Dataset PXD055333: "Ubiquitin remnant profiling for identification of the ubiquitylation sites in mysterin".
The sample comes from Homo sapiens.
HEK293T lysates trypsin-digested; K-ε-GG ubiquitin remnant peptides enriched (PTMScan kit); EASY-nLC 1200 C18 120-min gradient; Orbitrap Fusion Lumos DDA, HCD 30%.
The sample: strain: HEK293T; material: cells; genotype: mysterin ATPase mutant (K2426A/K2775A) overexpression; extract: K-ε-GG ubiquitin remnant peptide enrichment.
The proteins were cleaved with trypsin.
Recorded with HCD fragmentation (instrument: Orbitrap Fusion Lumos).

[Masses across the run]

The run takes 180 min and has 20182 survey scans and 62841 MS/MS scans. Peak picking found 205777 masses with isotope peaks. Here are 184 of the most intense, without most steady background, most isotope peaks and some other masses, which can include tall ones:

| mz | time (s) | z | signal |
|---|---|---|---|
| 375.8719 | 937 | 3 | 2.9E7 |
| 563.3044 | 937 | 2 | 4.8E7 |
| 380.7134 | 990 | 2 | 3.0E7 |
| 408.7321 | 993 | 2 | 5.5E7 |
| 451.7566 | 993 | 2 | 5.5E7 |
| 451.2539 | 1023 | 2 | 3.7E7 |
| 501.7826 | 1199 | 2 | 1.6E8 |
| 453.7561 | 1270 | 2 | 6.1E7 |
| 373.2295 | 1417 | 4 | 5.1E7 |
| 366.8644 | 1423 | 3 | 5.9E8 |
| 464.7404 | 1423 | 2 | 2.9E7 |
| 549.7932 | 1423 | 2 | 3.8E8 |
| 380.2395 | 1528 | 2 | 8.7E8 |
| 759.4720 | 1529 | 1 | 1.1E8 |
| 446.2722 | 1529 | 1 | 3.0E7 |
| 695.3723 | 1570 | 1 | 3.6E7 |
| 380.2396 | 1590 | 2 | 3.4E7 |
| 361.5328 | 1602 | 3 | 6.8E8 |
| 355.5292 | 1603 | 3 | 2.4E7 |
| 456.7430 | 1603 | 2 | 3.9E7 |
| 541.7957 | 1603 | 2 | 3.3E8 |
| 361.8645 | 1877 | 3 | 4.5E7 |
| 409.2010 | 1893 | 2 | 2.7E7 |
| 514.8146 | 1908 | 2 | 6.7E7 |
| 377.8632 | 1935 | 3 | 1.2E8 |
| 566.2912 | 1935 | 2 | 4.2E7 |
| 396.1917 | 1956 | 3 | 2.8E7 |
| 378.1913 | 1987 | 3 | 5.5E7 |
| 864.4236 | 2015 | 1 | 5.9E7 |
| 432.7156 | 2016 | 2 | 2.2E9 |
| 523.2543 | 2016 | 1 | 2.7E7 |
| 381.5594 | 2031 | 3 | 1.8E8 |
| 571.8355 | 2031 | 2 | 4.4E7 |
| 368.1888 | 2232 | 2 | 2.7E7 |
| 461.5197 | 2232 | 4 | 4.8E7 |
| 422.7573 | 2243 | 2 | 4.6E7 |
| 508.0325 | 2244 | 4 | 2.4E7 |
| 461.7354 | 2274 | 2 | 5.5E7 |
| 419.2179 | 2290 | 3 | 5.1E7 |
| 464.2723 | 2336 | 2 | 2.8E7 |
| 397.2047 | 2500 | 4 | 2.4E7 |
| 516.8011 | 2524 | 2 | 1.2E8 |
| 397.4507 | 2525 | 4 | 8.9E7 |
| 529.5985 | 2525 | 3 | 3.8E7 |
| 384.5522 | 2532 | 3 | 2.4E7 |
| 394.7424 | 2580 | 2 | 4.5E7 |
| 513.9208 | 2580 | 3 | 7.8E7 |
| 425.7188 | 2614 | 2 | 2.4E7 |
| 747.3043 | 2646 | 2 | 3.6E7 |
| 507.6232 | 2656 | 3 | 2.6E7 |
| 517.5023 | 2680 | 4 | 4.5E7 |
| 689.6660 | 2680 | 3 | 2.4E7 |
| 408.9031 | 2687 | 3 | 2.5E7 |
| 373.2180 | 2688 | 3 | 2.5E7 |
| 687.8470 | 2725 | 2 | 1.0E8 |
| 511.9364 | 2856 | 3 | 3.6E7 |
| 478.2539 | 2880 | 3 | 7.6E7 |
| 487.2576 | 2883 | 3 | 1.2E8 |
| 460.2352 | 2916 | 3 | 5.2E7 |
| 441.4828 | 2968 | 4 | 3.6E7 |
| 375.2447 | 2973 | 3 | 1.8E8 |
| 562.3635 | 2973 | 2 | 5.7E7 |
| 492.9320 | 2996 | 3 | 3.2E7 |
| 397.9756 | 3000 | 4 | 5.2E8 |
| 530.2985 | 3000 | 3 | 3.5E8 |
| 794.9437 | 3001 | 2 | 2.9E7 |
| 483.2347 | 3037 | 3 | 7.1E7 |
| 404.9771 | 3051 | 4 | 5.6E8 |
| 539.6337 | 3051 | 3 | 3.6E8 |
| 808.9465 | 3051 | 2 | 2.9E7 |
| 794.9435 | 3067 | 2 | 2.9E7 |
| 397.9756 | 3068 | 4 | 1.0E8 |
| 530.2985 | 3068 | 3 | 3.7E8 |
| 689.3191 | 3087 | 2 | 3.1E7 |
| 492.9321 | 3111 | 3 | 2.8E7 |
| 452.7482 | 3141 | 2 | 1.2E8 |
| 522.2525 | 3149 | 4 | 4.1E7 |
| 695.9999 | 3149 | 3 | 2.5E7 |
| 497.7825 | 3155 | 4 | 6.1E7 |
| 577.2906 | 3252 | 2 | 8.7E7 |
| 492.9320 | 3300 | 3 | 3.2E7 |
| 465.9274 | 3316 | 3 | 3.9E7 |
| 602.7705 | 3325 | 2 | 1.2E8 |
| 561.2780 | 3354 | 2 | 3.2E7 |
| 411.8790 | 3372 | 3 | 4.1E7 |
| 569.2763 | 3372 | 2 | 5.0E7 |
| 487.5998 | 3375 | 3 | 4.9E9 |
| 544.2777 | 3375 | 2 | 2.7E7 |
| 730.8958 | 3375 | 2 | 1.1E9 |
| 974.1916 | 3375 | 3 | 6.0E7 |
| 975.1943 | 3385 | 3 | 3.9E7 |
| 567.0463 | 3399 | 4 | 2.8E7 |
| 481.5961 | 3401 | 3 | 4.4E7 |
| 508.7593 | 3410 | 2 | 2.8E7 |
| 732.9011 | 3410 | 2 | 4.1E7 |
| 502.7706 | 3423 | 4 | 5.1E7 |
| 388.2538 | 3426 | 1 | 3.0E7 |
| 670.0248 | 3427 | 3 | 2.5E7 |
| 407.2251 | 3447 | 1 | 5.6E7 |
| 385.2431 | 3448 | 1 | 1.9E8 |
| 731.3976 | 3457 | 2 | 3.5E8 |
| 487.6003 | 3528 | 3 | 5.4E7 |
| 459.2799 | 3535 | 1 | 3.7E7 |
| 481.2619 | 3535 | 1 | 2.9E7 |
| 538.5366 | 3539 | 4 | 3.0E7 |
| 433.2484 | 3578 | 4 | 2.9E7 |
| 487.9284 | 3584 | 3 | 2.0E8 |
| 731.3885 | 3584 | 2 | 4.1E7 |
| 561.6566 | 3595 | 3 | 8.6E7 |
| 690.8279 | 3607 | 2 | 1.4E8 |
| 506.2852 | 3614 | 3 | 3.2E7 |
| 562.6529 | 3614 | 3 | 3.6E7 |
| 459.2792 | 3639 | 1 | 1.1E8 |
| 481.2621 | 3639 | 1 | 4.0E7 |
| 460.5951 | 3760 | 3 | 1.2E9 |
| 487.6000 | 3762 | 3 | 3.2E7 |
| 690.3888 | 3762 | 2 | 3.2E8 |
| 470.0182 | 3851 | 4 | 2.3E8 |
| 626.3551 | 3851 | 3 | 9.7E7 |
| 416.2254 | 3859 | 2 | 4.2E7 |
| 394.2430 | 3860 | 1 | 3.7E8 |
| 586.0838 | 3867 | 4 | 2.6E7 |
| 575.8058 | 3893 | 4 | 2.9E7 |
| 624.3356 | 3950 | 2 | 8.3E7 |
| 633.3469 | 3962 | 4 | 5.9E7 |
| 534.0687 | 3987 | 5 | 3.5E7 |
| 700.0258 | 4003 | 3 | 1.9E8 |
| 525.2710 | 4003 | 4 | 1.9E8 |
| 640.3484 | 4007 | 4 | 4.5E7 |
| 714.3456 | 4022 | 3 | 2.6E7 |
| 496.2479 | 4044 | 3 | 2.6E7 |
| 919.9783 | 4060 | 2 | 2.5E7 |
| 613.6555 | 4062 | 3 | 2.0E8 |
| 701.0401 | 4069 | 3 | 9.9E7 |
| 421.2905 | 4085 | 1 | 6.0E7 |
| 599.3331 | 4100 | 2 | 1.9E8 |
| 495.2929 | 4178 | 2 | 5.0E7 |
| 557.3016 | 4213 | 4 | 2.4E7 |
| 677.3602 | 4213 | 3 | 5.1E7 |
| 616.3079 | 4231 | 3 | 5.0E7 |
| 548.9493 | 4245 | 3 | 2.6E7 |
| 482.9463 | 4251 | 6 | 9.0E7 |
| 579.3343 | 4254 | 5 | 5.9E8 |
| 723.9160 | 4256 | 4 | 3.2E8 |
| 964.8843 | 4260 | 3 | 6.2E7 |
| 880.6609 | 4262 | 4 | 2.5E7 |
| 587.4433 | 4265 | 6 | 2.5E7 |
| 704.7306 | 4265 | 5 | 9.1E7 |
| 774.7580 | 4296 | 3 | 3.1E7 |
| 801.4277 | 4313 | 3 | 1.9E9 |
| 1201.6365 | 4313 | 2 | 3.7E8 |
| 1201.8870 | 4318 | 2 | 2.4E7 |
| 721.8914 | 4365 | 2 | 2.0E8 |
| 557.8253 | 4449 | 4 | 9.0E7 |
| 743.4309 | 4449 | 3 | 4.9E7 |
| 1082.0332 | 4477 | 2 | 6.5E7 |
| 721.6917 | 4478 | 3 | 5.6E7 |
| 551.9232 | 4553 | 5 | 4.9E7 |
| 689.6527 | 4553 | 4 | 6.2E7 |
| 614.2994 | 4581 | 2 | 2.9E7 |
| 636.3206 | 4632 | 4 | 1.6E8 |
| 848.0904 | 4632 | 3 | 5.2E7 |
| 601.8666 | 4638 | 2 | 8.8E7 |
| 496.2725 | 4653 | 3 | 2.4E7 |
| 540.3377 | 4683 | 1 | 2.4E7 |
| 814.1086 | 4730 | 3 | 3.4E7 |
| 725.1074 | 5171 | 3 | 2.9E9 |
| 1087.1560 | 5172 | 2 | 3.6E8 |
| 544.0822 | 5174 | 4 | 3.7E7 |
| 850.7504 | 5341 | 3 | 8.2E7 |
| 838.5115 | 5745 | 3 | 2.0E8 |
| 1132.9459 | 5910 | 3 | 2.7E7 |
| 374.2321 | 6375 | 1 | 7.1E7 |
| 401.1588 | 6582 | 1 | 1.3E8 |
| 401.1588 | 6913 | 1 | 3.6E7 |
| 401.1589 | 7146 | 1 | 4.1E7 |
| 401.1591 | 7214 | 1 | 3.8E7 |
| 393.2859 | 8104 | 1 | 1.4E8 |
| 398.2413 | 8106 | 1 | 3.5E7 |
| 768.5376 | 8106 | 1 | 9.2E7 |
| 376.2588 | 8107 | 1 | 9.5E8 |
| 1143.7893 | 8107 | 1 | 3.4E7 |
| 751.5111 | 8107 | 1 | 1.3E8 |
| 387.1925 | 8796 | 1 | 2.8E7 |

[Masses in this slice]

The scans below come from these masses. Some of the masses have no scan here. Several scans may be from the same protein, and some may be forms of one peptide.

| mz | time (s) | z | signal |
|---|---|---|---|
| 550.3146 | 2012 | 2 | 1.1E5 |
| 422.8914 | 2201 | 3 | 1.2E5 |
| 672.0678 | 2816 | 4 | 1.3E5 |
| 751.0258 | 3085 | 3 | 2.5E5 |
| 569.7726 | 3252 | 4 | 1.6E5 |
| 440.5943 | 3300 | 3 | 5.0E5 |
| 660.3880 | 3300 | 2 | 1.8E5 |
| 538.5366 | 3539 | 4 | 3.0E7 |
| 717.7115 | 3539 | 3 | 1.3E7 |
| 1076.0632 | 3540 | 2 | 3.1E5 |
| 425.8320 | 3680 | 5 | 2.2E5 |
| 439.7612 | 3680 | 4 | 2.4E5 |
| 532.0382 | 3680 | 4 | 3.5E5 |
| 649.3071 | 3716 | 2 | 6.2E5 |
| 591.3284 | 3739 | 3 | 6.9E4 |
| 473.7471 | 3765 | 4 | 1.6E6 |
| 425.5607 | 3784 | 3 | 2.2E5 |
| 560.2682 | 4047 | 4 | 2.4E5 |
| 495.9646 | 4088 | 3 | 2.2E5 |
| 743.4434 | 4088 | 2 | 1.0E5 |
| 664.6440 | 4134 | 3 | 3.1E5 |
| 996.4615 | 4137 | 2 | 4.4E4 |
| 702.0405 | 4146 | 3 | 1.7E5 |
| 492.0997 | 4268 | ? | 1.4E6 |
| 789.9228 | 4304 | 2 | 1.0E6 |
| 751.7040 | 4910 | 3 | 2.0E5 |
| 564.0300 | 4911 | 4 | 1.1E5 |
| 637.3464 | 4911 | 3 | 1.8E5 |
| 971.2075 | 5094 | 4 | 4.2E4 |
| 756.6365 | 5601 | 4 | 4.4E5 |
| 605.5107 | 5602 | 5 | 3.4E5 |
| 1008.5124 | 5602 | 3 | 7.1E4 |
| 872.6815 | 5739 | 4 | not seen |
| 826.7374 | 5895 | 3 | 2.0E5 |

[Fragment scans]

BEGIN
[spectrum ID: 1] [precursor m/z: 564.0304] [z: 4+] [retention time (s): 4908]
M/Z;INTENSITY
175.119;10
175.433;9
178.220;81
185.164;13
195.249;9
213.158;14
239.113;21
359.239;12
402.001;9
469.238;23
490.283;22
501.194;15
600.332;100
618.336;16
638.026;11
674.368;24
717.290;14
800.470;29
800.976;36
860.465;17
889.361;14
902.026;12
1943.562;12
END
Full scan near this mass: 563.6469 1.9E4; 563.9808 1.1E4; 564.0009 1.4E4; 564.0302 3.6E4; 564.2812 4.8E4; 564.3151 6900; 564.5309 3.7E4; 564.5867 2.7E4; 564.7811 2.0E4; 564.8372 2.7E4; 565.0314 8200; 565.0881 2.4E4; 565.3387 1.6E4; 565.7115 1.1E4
Fragment ions:
m/z 175.119: y1
m/z 359.239: y3
m/z 490.283: y4
m/z 618.336: y5
m/z 860.465: y7
m/z 600.332: y9²⁺
m/z 239.113: b2
m/z 501.194: b4
m/z 717.290: b6-H2O
m/z 889.361: b8-H2O
m/z 469.238: int PK[GG]E
Interpretation: HTMMFSATFPK[GG]EIQMLAR, 0.90

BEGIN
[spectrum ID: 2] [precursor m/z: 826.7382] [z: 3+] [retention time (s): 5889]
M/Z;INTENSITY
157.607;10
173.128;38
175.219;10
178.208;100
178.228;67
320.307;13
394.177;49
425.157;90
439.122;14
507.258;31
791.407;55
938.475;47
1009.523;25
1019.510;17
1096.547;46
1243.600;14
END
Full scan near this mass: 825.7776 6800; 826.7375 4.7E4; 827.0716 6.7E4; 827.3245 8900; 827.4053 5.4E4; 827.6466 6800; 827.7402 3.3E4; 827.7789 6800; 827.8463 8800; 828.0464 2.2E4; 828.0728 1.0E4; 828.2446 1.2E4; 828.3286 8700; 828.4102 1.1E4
Fragment ions:
m/z 394.177: y3
m/z 507.258: y4
m/z 791.407: y7
m/z 938.475: y8
m/z 1009.523: y9
m/z 1096.547: y10
m/z 1243.600: y11
m/z 1019.510: b8
m/z 173.128: a2
Interpretation: SIDNK[GG]ALYDTFSAFGNILSC[Carbamidomethyl]K, 0.90

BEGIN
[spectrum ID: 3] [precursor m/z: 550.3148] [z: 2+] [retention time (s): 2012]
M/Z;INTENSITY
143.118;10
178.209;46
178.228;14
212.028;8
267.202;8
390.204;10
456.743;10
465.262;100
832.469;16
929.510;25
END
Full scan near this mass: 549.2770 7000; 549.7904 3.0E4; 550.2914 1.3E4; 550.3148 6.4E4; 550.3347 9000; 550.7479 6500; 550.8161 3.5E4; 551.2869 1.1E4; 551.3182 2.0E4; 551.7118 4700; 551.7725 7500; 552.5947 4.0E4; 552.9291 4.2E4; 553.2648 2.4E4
Fragment ions:
m/z 390.204: y3
m/z 832.469: y6
m/z 929.510: y7
m/z 465.262: y7²⁺
m/z 456.743: y7-NH3²⁺
m/z 143.118: a2
Interpretation: VAPSLK[GG]SQR, 0.90

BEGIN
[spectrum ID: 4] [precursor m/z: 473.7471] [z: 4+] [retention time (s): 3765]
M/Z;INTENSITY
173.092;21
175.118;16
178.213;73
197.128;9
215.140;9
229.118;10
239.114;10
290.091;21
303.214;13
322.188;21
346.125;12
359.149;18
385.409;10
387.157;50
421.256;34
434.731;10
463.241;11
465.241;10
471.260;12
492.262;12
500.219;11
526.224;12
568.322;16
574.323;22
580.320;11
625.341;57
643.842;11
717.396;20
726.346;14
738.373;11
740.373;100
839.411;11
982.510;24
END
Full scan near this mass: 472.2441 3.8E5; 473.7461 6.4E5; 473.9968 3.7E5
Fragment ions:
m/z 175.118: y1
m/z 322.188: y2
m/z 421.256: y3
m/z 568.322: y4
m/z 625.341: y5
m/z 740.373: y6
m/z 982.510: y7
m/z 173.092: b2
m/z 239.114: int TH
m/z 471.260: int LK[GG]D
Interpretation: ATATHTDVLK[GG]DGFVFR, 0.99

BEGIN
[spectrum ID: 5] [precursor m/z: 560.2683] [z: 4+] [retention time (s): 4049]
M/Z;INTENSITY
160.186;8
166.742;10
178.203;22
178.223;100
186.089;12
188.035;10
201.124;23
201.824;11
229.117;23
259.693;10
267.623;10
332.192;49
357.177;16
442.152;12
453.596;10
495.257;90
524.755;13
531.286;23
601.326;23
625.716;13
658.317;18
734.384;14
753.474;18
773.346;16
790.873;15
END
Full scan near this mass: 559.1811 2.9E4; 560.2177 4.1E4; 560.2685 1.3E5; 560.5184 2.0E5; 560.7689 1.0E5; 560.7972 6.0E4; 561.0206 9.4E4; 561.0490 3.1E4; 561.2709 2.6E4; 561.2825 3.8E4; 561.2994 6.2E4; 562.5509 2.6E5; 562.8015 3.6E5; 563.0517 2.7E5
Fragment ions:
m/z 332.192: y3
m/z 495.257: y4
m/z 658.317: y5
m/z 773.346: y6
m/z 229.117: b2
m/z 357.177: b3
m/z 790.873: b11²⁺
m/z 201.124: a2
m/z 186.089: int GQ
Interpretation: VEQWK[GG]EKFFEDYYGQK, 0.45; VEQWKEK[GG]FFEDYYGQK, 0.45
The site of the modification is ambiguous.

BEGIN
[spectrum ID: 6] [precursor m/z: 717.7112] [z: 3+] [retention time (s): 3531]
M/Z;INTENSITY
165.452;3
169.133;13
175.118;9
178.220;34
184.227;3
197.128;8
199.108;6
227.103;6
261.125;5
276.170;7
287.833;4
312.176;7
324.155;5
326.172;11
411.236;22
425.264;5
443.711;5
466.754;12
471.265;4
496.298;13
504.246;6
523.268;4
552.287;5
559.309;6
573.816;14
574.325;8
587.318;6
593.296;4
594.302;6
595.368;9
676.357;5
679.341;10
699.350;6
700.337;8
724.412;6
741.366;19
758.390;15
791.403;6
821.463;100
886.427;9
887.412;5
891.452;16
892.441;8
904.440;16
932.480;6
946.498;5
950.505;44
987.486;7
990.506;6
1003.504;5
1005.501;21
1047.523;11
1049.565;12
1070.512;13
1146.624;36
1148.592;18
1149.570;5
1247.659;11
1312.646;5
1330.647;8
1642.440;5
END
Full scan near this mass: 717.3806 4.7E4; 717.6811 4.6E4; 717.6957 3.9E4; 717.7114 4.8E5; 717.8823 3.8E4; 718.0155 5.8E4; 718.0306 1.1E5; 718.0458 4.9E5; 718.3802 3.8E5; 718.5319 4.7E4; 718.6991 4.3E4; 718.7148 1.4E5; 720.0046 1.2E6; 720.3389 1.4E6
Fragment ions:
m/z 175.118: y1
m/z 312.176: y2
m/z 425.264: y3
m/z 496.298: y4
m/z 595.368: y5
m/z 724.412: y6
m/z 821.463: y7
m/z 411.236: y7²⁺
m/z 950.505: y8
m/z 1049.565: y9
m/z 1146.624: y10
m/z 573.816: y10²⁺
m/z 1247.659: y11
m/z 261.125: b2
m/z 504.246: b4
m/z 904.440: b7
m/z 1005.501: b8
m/z 1330.647: b11
m/z 932.480: y8-H2O
m/z 466.754: y8-H2O²⁺
m/z 886.427: b7-H2O
m/z 887.412: b7-NH3
m/z 987.486: b8-H2O
m/z 1312.646: b11-H2O
m/z 169.133: int PV-CO
m/z 197.128: int PV
m/z 199.108: int TP
m/z 227.103: int EP
m/z 276.170: int FK
m/z 326.172: int PVE
Interpretation: [Acetyl]-AFKDTGK[GG]TPVEPEVAIHR, 0.98

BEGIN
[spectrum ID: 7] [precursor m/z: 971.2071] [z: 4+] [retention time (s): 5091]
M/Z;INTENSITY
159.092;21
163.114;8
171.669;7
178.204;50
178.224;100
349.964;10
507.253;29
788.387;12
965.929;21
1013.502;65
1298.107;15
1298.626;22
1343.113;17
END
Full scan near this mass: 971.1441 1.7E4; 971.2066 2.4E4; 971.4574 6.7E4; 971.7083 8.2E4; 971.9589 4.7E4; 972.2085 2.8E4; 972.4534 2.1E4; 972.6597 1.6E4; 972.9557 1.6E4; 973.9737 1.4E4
Fragment ions:
m/z 788.387: y7
m/z 1013.502: y9
m/z 507.253: y9²⁺
m/z 1298.107: y23²⁺
m/z 159.092: immonium W
Interpretation: LDK[GG]PC[Carbamidomethyl]PAYVEPMTVVC[Carbamidomethyl]HLEGSGQWPQDAEAVQR, 0.60

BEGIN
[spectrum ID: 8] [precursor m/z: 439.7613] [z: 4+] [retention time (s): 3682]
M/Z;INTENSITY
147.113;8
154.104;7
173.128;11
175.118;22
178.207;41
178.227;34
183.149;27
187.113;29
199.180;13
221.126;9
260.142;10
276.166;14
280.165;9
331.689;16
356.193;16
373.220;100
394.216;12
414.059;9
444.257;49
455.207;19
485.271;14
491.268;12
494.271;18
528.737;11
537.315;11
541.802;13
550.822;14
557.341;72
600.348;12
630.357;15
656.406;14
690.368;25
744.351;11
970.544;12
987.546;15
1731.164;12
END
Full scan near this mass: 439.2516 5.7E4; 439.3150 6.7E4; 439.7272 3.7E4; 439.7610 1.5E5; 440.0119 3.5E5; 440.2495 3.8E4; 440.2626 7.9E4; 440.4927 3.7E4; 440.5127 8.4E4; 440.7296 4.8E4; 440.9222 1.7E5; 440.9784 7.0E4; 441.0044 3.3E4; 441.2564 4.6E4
Fragment ions:
m/z 175.118: y1
m/z 276.166: y2
m/z 373.220: y3
m/z 187.113: y3²⁺
m/z 444.257: y4
m/z 557.341: y5
m/z 656.406: y6
m/z 690.368: b4
m/z 394.216: b5²⁺
m/z 987.546: b7
m/z 494.271: b7²⁺
m/z 550.822: b8²⁺
m/z 600.348: b9²⁺
m/z 356.193: y3-NH3
m/z 485.271: b7-H2O²⁺
m/z 541.802: b8-H2O²⁺
Interpretation: RK[GG]QYPISLVLAPTR, 0.99

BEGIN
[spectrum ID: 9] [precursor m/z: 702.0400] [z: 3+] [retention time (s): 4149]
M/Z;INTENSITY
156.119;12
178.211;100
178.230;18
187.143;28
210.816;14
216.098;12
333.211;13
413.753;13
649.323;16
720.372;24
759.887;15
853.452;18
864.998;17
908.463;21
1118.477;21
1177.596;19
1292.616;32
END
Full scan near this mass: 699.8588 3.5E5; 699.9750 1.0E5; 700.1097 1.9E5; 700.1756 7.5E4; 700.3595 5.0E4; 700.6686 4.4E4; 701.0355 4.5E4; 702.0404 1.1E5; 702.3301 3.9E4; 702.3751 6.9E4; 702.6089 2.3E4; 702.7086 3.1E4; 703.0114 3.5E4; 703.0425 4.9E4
Fragment ions:
m/z 333.211: y3
m/z 649.323: y6
m/z 720.372: y7
m/z 1177.596: y11
m/z 1292.616: y12
m/z 759.887: y14²⁺
m/z 908.463: y17-NH3²⁺
m/z 216.098: int SAG
Interpretation: ATVQSVLLDSAGK[GG]AC[Carbamidomethyl]GVSVK, 0.90

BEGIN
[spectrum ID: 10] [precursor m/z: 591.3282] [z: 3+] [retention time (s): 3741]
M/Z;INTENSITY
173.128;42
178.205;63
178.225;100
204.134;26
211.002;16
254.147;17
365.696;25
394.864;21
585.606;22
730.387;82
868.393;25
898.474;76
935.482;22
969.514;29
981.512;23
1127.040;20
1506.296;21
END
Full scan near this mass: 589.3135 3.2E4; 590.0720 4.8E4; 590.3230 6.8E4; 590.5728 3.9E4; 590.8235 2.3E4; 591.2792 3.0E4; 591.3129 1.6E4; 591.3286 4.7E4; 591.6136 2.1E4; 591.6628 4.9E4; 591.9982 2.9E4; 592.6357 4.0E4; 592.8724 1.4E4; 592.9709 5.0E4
Fragment ions:
m/z 730.387: y5
m/z 365.696: y5²⁺
m/z 898.474: y7
m/z 969.514: y8
m/z 173.128: a2
Interpretation: SIVQLYVAPAPEK[GG]SR, 0.60

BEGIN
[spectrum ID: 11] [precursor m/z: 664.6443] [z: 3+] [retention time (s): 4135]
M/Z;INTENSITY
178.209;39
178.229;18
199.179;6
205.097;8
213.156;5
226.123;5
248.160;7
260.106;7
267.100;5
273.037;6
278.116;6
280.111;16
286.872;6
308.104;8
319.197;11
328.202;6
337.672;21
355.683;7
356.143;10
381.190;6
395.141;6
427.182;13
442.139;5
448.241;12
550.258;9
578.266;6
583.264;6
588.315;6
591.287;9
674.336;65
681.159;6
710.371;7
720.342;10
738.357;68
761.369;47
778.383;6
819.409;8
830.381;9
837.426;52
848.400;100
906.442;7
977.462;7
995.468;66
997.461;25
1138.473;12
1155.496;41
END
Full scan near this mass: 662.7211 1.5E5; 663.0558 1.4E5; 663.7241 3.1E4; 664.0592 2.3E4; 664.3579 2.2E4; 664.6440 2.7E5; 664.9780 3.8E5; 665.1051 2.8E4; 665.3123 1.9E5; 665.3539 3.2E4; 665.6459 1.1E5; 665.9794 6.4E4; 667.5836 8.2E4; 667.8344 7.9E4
Fragment ions:
m/z 248.160: y2
m/z 319.197: y3
m/z 448.241: y4
m/z 674.336: y6
m/z 337.672: y6²⁺
m/z 761.369: y7
m/z 381.190: y7²⁺
m/z 848.400: y8
m/z 995.468: y9
m/z 1155.496: y10
m/z 591.287: b5
m/z 738.357: b6
m/z 837.426: b7
m/z 997.461: b8
m/z 830.381: y8-H2O
m/z 977.462: y9-H2O
m/z 1138.473: y10-NH3
m/z 720.342: b6-H2O
m/z 819.409: b7-H2O
m/z 205.097: int GF
m/z 260.106: int VC[Carbamidomethyl]
m/z 280.111: int C[Carbamidomethyl]F-CO
m/z 308.104: int C[Carbamidomethyl]F
m/z 356.143: int PEE
m/z 395.141: int C[Carbamidomethyl]FS
m/z 427.182: int PEEA
Interpretation: SK[GG]GFGFVC[Carbamidomethyl]FSSPEEATK, 0.99

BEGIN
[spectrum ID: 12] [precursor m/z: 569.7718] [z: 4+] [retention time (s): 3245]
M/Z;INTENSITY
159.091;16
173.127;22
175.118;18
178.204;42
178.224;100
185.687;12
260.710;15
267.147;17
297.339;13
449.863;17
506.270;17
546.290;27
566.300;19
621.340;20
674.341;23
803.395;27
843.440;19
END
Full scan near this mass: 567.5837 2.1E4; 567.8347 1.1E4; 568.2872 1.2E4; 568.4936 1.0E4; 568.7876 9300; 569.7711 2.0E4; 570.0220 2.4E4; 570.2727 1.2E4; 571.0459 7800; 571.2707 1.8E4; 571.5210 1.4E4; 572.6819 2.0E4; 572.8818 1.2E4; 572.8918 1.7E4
Fragment ions:
m/z 175.118: y1
m/z 546.290: y4
m/z 674.341: y5
m/z 803.395: y6
m/z 621.340: b5
Interpretation: IQHLEFSC[Carbamidomethyl]SEK[GG]EQEIER, 0.90

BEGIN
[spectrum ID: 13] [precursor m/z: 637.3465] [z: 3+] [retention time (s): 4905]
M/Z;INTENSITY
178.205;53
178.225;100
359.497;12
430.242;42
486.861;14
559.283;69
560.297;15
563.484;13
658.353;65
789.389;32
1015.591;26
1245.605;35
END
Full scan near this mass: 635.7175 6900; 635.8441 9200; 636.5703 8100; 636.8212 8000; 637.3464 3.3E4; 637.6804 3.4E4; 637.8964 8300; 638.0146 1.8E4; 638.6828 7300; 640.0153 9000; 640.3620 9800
Fragment ions:
m/z 430.242: y4
m/z 559.283: y5
m/z 658.353: y6
m/z 789.389: y7
m/z 1245.605: y11
Interpretation: VPILK[GG]PMDLMVEASPR, 0.90

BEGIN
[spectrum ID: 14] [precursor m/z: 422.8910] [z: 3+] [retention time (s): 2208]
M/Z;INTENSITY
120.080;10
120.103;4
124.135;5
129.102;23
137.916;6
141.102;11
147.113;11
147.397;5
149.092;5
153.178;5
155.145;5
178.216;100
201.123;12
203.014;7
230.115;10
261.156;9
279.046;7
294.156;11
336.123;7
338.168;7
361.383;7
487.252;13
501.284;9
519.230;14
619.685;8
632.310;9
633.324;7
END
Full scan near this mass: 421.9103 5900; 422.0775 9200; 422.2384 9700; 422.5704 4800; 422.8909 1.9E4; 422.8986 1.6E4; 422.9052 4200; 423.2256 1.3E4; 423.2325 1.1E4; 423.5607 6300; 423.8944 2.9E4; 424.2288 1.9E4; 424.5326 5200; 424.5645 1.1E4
Fragment ions:
m/z 147.113: y1
m/z 261.156: y3
m/z 487.252: y5
m/z 294.156: b3
m/z 129.102: a2
m/z 120.080: immonium F
Interpretation: GVHPK[GG]FPEGGK, 0.90

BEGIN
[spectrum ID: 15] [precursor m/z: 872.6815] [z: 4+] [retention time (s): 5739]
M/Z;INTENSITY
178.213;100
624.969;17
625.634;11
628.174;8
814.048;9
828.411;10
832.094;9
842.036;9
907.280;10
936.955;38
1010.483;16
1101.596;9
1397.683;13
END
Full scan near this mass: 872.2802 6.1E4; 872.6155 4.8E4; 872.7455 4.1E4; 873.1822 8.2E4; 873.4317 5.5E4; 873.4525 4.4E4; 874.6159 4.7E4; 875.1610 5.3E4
Fragment ions:
m/z 936.955: y15²⁺
m/z 624.969: y15³⁺
m/z 1010.483: y16²⁺
m/z 1397.683: b12
Interpretation: EEAAEHIPLLFFAFPSAK[GG]DPTWEDRFPGR, 0.60

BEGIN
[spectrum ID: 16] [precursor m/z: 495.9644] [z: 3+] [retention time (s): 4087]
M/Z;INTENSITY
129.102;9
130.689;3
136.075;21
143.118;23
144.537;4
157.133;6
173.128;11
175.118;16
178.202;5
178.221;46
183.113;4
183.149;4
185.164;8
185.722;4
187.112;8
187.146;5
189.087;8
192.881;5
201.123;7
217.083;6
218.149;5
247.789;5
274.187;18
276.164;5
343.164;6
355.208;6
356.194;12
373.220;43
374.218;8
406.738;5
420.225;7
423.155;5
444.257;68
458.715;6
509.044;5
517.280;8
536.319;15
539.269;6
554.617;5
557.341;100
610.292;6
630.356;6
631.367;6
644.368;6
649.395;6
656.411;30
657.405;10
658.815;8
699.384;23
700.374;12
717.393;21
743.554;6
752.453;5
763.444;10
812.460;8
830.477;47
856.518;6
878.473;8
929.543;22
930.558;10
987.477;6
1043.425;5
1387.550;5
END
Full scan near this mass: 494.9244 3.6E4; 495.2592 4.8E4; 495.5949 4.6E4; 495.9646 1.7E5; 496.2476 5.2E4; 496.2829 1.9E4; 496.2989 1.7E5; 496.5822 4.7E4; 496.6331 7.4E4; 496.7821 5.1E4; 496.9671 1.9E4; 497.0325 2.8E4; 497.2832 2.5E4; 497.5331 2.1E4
Against scan 8, the neutral mass is about 270.14 Da lighter. The peaks in common include that scan's y1, y2, y3, y3²⁺, y4, y5 and y6. Moved by the same mass: scan 8's b4 to 420.225 (b3 here), b7 to 717.393 (b6 here).
Fragment ions:
m/z 175.118: y1
m/z 276.164: y2
m/z 373.220: y3
m/z 187.112: y3²⁺
m/z 444.257: y4
m/z 557.341: y5
m/z 656.411: y6
m/z 856.518: y8
m/z 420.225: b3
m/z 517.280: b4
m/z 630.356: b5
m/z 717.393: b6
m/z 830.477: b7
m/z 929.543: b8
m/z 355.208: y3-H2O
m/z 356.194: y3-NH3
m/z 752.453: y7-NH3
m/z 699.384: b6-H2O
m/z 700.374: b6-NH3
m/z 812.460: b7-H2O
m/z 406.738: b7-H2O²⁺
m/z 173.128: int IS-CO
m/z 183.113: int IS-H2O
m/z 201.123: int IS
m/z 136.075: immonium Y
Interpretation: KQYPISLVLAPTR, 0.99

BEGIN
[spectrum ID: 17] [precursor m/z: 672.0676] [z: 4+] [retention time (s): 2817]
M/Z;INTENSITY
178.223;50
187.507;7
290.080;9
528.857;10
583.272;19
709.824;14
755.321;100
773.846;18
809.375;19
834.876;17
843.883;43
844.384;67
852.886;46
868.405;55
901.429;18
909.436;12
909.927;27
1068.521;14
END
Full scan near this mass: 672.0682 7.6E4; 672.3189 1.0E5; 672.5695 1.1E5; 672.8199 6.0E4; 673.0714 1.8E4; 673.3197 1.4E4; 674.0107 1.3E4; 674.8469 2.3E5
Fragment ions:
m/z 583.272: y5
m/z 755.321: y7
m/z 868.405: y8
m/z 1068.521: y10
m/z 773.846: b13²⁺
m/z 809.375: b14²⁺
m/z 852.886: b15²⁺
m/z 909.436: b16²⁺
m/z 843.883: b15-H2O²⁺
m/z 844.384: b15-NH3²⁺
Interpretation: SK[GG]TSKTHTDTESEASILGDSGEYK, 0.45; SKTSK[GG]THTDTESEASILGDSGEYK, 0.45
The site of the modification is ambiguous.

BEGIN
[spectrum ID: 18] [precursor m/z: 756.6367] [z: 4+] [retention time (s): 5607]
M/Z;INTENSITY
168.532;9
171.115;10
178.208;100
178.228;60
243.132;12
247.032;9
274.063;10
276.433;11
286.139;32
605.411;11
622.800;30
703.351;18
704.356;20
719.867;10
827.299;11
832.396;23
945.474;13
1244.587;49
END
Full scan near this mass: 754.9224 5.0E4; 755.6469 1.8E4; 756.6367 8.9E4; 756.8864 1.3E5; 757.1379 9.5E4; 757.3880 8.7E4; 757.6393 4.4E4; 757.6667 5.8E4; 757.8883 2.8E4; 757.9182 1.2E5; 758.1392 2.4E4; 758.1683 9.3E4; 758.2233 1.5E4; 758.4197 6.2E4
Fragment ions:
m/z 703.351: y5
m/z 832.396: y6
m/z 945.474: y7
m/z 1244.587: y10
m/z 622.800: y10²⁺
m/z 171.115: b2
m/z 286.139: b3
Interpretation: GLDISNVK[GG]HVINFDLPSDIEEYVHR, 0.90

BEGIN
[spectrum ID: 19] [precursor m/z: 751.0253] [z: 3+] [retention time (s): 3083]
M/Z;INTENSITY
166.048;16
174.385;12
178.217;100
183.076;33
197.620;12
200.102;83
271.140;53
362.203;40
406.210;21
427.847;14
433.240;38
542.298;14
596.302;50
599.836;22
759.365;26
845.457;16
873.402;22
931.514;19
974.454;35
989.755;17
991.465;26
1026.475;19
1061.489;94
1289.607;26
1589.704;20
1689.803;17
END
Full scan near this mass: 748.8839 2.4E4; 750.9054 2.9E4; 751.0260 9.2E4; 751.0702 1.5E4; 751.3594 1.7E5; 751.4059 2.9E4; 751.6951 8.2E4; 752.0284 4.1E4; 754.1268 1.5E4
Fragment ions:
m/z 362.203: y3
m/z 433.240: y4
m/z 596.302: y5
m/z 759.365: y6
m/z 873.402: y7
m/z 974.454: y8
m/z 1061.489: y9
m/z 1289.607: y11
m/z 1689.803: y14
m/z 1026.475: y17²⁺
m/z 200.102: b2
m/z 271.140: b3
m/z 183.076: b2-NH3
Interpretation: AQAYQTGK[GG]DISTNYYASQK, 0.99

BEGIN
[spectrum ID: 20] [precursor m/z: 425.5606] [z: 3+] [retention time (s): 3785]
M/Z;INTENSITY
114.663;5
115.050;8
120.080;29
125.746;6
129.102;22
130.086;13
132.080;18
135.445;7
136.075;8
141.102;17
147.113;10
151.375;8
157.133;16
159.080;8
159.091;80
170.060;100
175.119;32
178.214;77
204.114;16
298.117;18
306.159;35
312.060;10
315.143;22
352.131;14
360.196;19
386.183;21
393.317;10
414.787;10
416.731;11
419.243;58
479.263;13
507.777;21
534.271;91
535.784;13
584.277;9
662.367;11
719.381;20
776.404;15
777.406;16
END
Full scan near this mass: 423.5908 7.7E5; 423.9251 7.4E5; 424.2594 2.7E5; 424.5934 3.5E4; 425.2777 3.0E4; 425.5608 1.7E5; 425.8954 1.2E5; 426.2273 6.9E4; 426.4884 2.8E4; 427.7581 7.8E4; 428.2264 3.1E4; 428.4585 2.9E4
Fragment ions:
m/z 175.119: y1
m/z 306.159: y2
m/z 419.243: y3
m/z 534.271: y4
m/z 776.404: y5
m/z 315.143: b2
m/z 386.183: b3
m/z 535.784: y8-H2O²⁺
m/z 298.117: b2-NH3
m/z 159.091: immonium W
Interpretation: WQAIK[GG]DLMR, 0.99

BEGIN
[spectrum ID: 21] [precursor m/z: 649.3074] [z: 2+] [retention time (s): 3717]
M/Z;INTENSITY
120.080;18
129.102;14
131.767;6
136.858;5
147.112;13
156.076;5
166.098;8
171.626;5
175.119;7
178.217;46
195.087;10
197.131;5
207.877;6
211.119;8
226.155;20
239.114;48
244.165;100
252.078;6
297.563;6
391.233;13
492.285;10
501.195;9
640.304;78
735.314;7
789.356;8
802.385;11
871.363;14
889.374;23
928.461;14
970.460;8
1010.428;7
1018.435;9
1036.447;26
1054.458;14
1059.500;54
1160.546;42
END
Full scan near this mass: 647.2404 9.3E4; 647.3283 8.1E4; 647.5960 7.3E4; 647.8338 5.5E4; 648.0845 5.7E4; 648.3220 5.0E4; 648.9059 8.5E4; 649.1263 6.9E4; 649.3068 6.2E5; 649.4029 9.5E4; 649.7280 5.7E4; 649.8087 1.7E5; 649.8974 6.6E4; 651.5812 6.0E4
Fragment ions:
m/z 147.112: y1
m/z 244.165: y2
m/z 391.233: y3
m/z 492.285: y4
m/z 928.461: y8
m/z 1059.500: y9
m/z 1160.546: y10
m/z 239.114: b2
m/z 501.195: b4
m/z 129.102: y1-H2O
m/z 226.155: y2-H2O
m/z 889.374: b8-H2O
m/z 1036.447: b9-H2O
m/z 211.119: a2
m/z 640.304: prec-H2O²⁺
m/z 120.080: immonium F
Interpretation: HTMMFSATFPK, 0.99

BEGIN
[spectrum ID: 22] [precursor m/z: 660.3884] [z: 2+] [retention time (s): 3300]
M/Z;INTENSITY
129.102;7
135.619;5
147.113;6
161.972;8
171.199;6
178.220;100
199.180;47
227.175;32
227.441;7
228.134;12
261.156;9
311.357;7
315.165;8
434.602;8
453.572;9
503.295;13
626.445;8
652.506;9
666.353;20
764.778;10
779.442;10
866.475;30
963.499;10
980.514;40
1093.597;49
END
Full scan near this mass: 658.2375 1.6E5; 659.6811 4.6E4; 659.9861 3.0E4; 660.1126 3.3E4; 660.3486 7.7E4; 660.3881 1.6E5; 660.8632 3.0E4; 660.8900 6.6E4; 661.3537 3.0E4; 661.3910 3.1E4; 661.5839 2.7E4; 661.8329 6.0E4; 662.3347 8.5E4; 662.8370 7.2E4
Fragment ions:
m/z 147.113: y1
m/z 261.156: y2
m/z 503.295: y3
m/z 666.353: y4
m/z 779.442: y5
m/z 866.475: y6
m/z 980.514: y7
m/z 1093.597: y8
m/z 227.175: b2
m/z 129.102: y1-H2O
m/z 963.499: y7-NH3
m/z 199.180: a2
m/z 228.134: int IN
m/z 315.165: int INS
Interpretation: LIINSLYK[GG]NK, 0.99

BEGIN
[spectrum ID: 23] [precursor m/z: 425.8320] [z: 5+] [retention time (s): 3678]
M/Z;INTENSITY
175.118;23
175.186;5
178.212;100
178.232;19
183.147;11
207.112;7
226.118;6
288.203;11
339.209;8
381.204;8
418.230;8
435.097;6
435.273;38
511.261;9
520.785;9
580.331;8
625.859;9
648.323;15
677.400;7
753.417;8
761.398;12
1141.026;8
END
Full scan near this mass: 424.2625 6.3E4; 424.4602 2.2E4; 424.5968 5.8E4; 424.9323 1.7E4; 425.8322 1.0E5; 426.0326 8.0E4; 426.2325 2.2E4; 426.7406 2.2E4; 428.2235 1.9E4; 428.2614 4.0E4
Fragment ions:
m/z 175.118: y1
m/z 288.203: y2
m/z 435.273: y3
m/z 677.400: y4
m/z 339.209: y4²⁺
m/z 761.398: b7
m/z 381.204: b7²⁺
m/z 520.785: b10-H2O²⁺
m/z 226.118: int PGA
Interpretation: IERPGAHPLSFADGK[GG]FLR, 0.90

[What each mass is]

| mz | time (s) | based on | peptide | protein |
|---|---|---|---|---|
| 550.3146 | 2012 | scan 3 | VAPSLK[GG]SQR | LMAN1 |
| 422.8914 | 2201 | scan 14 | GVHPK[GG]FPEGGK | CYB5R1 |
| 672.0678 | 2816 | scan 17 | SK[GG]TSKTHTDTESEASILGDSGEYK (site uncertain) | PTRH2 |
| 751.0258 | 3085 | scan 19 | AQAYQTGK[GG]DISTNYYASQK | HSP90B1 |
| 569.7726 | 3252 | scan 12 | IQHLEFSC[Carbamidomethyl]SEK[GG]EQEIER | HVCN1 |
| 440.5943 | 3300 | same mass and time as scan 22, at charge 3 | LIINSLYK[GG]NK | HSP90B1 |
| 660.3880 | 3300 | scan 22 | LIINSLYK[GG]NK | HSP90B1 |
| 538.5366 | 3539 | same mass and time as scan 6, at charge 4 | [Acetyl]-AFKDTGK[GG]TPVEPEVAIHR | RPS20 |
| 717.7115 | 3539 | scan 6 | [Acetyl]-AFKDTGK[GG]TPVEPEVAIHR | RPS20 |
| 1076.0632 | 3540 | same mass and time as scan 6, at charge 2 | [Acetyl]-AFKDTGK[GG]TPVEPEVAIHR | RPS20 |
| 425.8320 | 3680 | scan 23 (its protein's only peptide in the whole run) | IERPGAHPLSFADGK[GG]FLR | UHRF2 (rests on one peptide) |
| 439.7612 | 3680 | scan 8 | RK[GG]QYPISLVLAPTR | DDX3X (or a close relative) |
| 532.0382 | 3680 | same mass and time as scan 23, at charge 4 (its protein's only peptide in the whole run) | IERPGAHPLSFADGK[GG]FLR | UHRF2 (rests on one peptide) |
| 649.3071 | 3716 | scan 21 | HTMMFSATFPK | DDX3X (or a close relative) |
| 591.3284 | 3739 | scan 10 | SIVQLYVAPAPEK[GG]SR (uncertain) | SLC46A1, if the peptide is right |
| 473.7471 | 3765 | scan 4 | ATATHTDVLK[GG]DGFVFR | NOL6 |
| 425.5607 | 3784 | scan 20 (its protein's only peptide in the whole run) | WQAIK[GG]DLMR | MYEF2 (rests on one peptide) |
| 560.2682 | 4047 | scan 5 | VEQWK[GG]EKFFEDYYGQK (site uncertain) | ASXL1 |
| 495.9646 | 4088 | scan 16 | KQYPISLVLAPTR | DDX3X (or a close relative) |
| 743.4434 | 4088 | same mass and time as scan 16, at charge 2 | KQYPISLVLAPTR | DDX3X (or a close relative) |
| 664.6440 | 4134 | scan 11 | SK[GG]GFGFVC[Carbamidomethyl]FSSPEEATK | PABPC1 (or a close relative) |
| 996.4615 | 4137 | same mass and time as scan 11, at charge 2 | SK[GG]GFGFVC[Carbamidomethyl]FSSPEEATK | PABPC1 (or a close relative) |
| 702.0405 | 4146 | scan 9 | ATVQSVLLDSAGK[GG]AC[Carbamidomethyl]GVSVK | RETSAT |
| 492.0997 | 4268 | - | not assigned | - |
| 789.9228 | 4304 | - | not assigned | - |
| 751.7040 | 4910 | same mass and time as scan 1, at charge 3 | HTMMFSATFPK[GG]EIQMLAR | DDX3X (or a close relative) |
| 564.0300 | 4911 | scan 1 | HTMMFSATFPK[GG]EIQMLAR | DDX3X (or a close relative) |
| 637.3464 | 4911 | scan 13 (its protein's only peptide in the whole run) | VPILK[GG]PMDLMVEASPR | PPP2R2D (rests on one peptide) |
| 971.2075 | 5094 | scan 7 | LDK[GG]PC[Carbamidomethyl]PAYVEPMTVVC[Carbamidomethyl]HLEGSGQWPQDAEAVQR (uncertain) | NOL6, if the peptide is right |
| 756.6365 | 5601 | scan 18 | GLDISNVK[GG]HVINFDLPSDIEEYVHR | DDX3X |
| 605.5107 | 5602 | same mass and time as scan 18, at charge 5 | GLDISNVK[GG]HVINFDLPSDIEEYVHR | DDX3X |
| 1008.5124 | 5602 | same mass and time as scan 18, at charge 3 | GLDISNVK[GG]HVINFDLPSDIEEYVHR | DDX3X |
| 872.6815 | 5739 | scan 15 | EEAAEHIPLLFFAFPSAK[GG]DPTWEDRFPGR (uncertain) | RETSAT, if the peptide is right |
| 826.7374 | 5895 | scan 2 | SIDNK[GG]ALYDTFSAFGNILSC[Carbamidomethyl]K | PABPC1 (or a close relative) |

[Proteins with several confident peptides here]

- Scans 1, 8, 16, 18 and 21: 5 peptides of ATP-dependent RNA helicase DDX3X (DDX3X, O00571). These scans cover residues 263-276, 377-394 and 504-528 of its 662 residues. 4 of the peptides could also come from a close relative.
- Scans 2 and 11: 2 peptides of Polyadenylate-binding protein 1 (PABPC1, P11940). These scans cover residues 109-129 and 332-348 of its 636 residues. Each could also come from a close relative.
- Scans 19 and 22: 2 peptides of Endoplasmin (HSP90B1, P14625). These scans cover residues 88-97 and 664-682 of its 803 residues.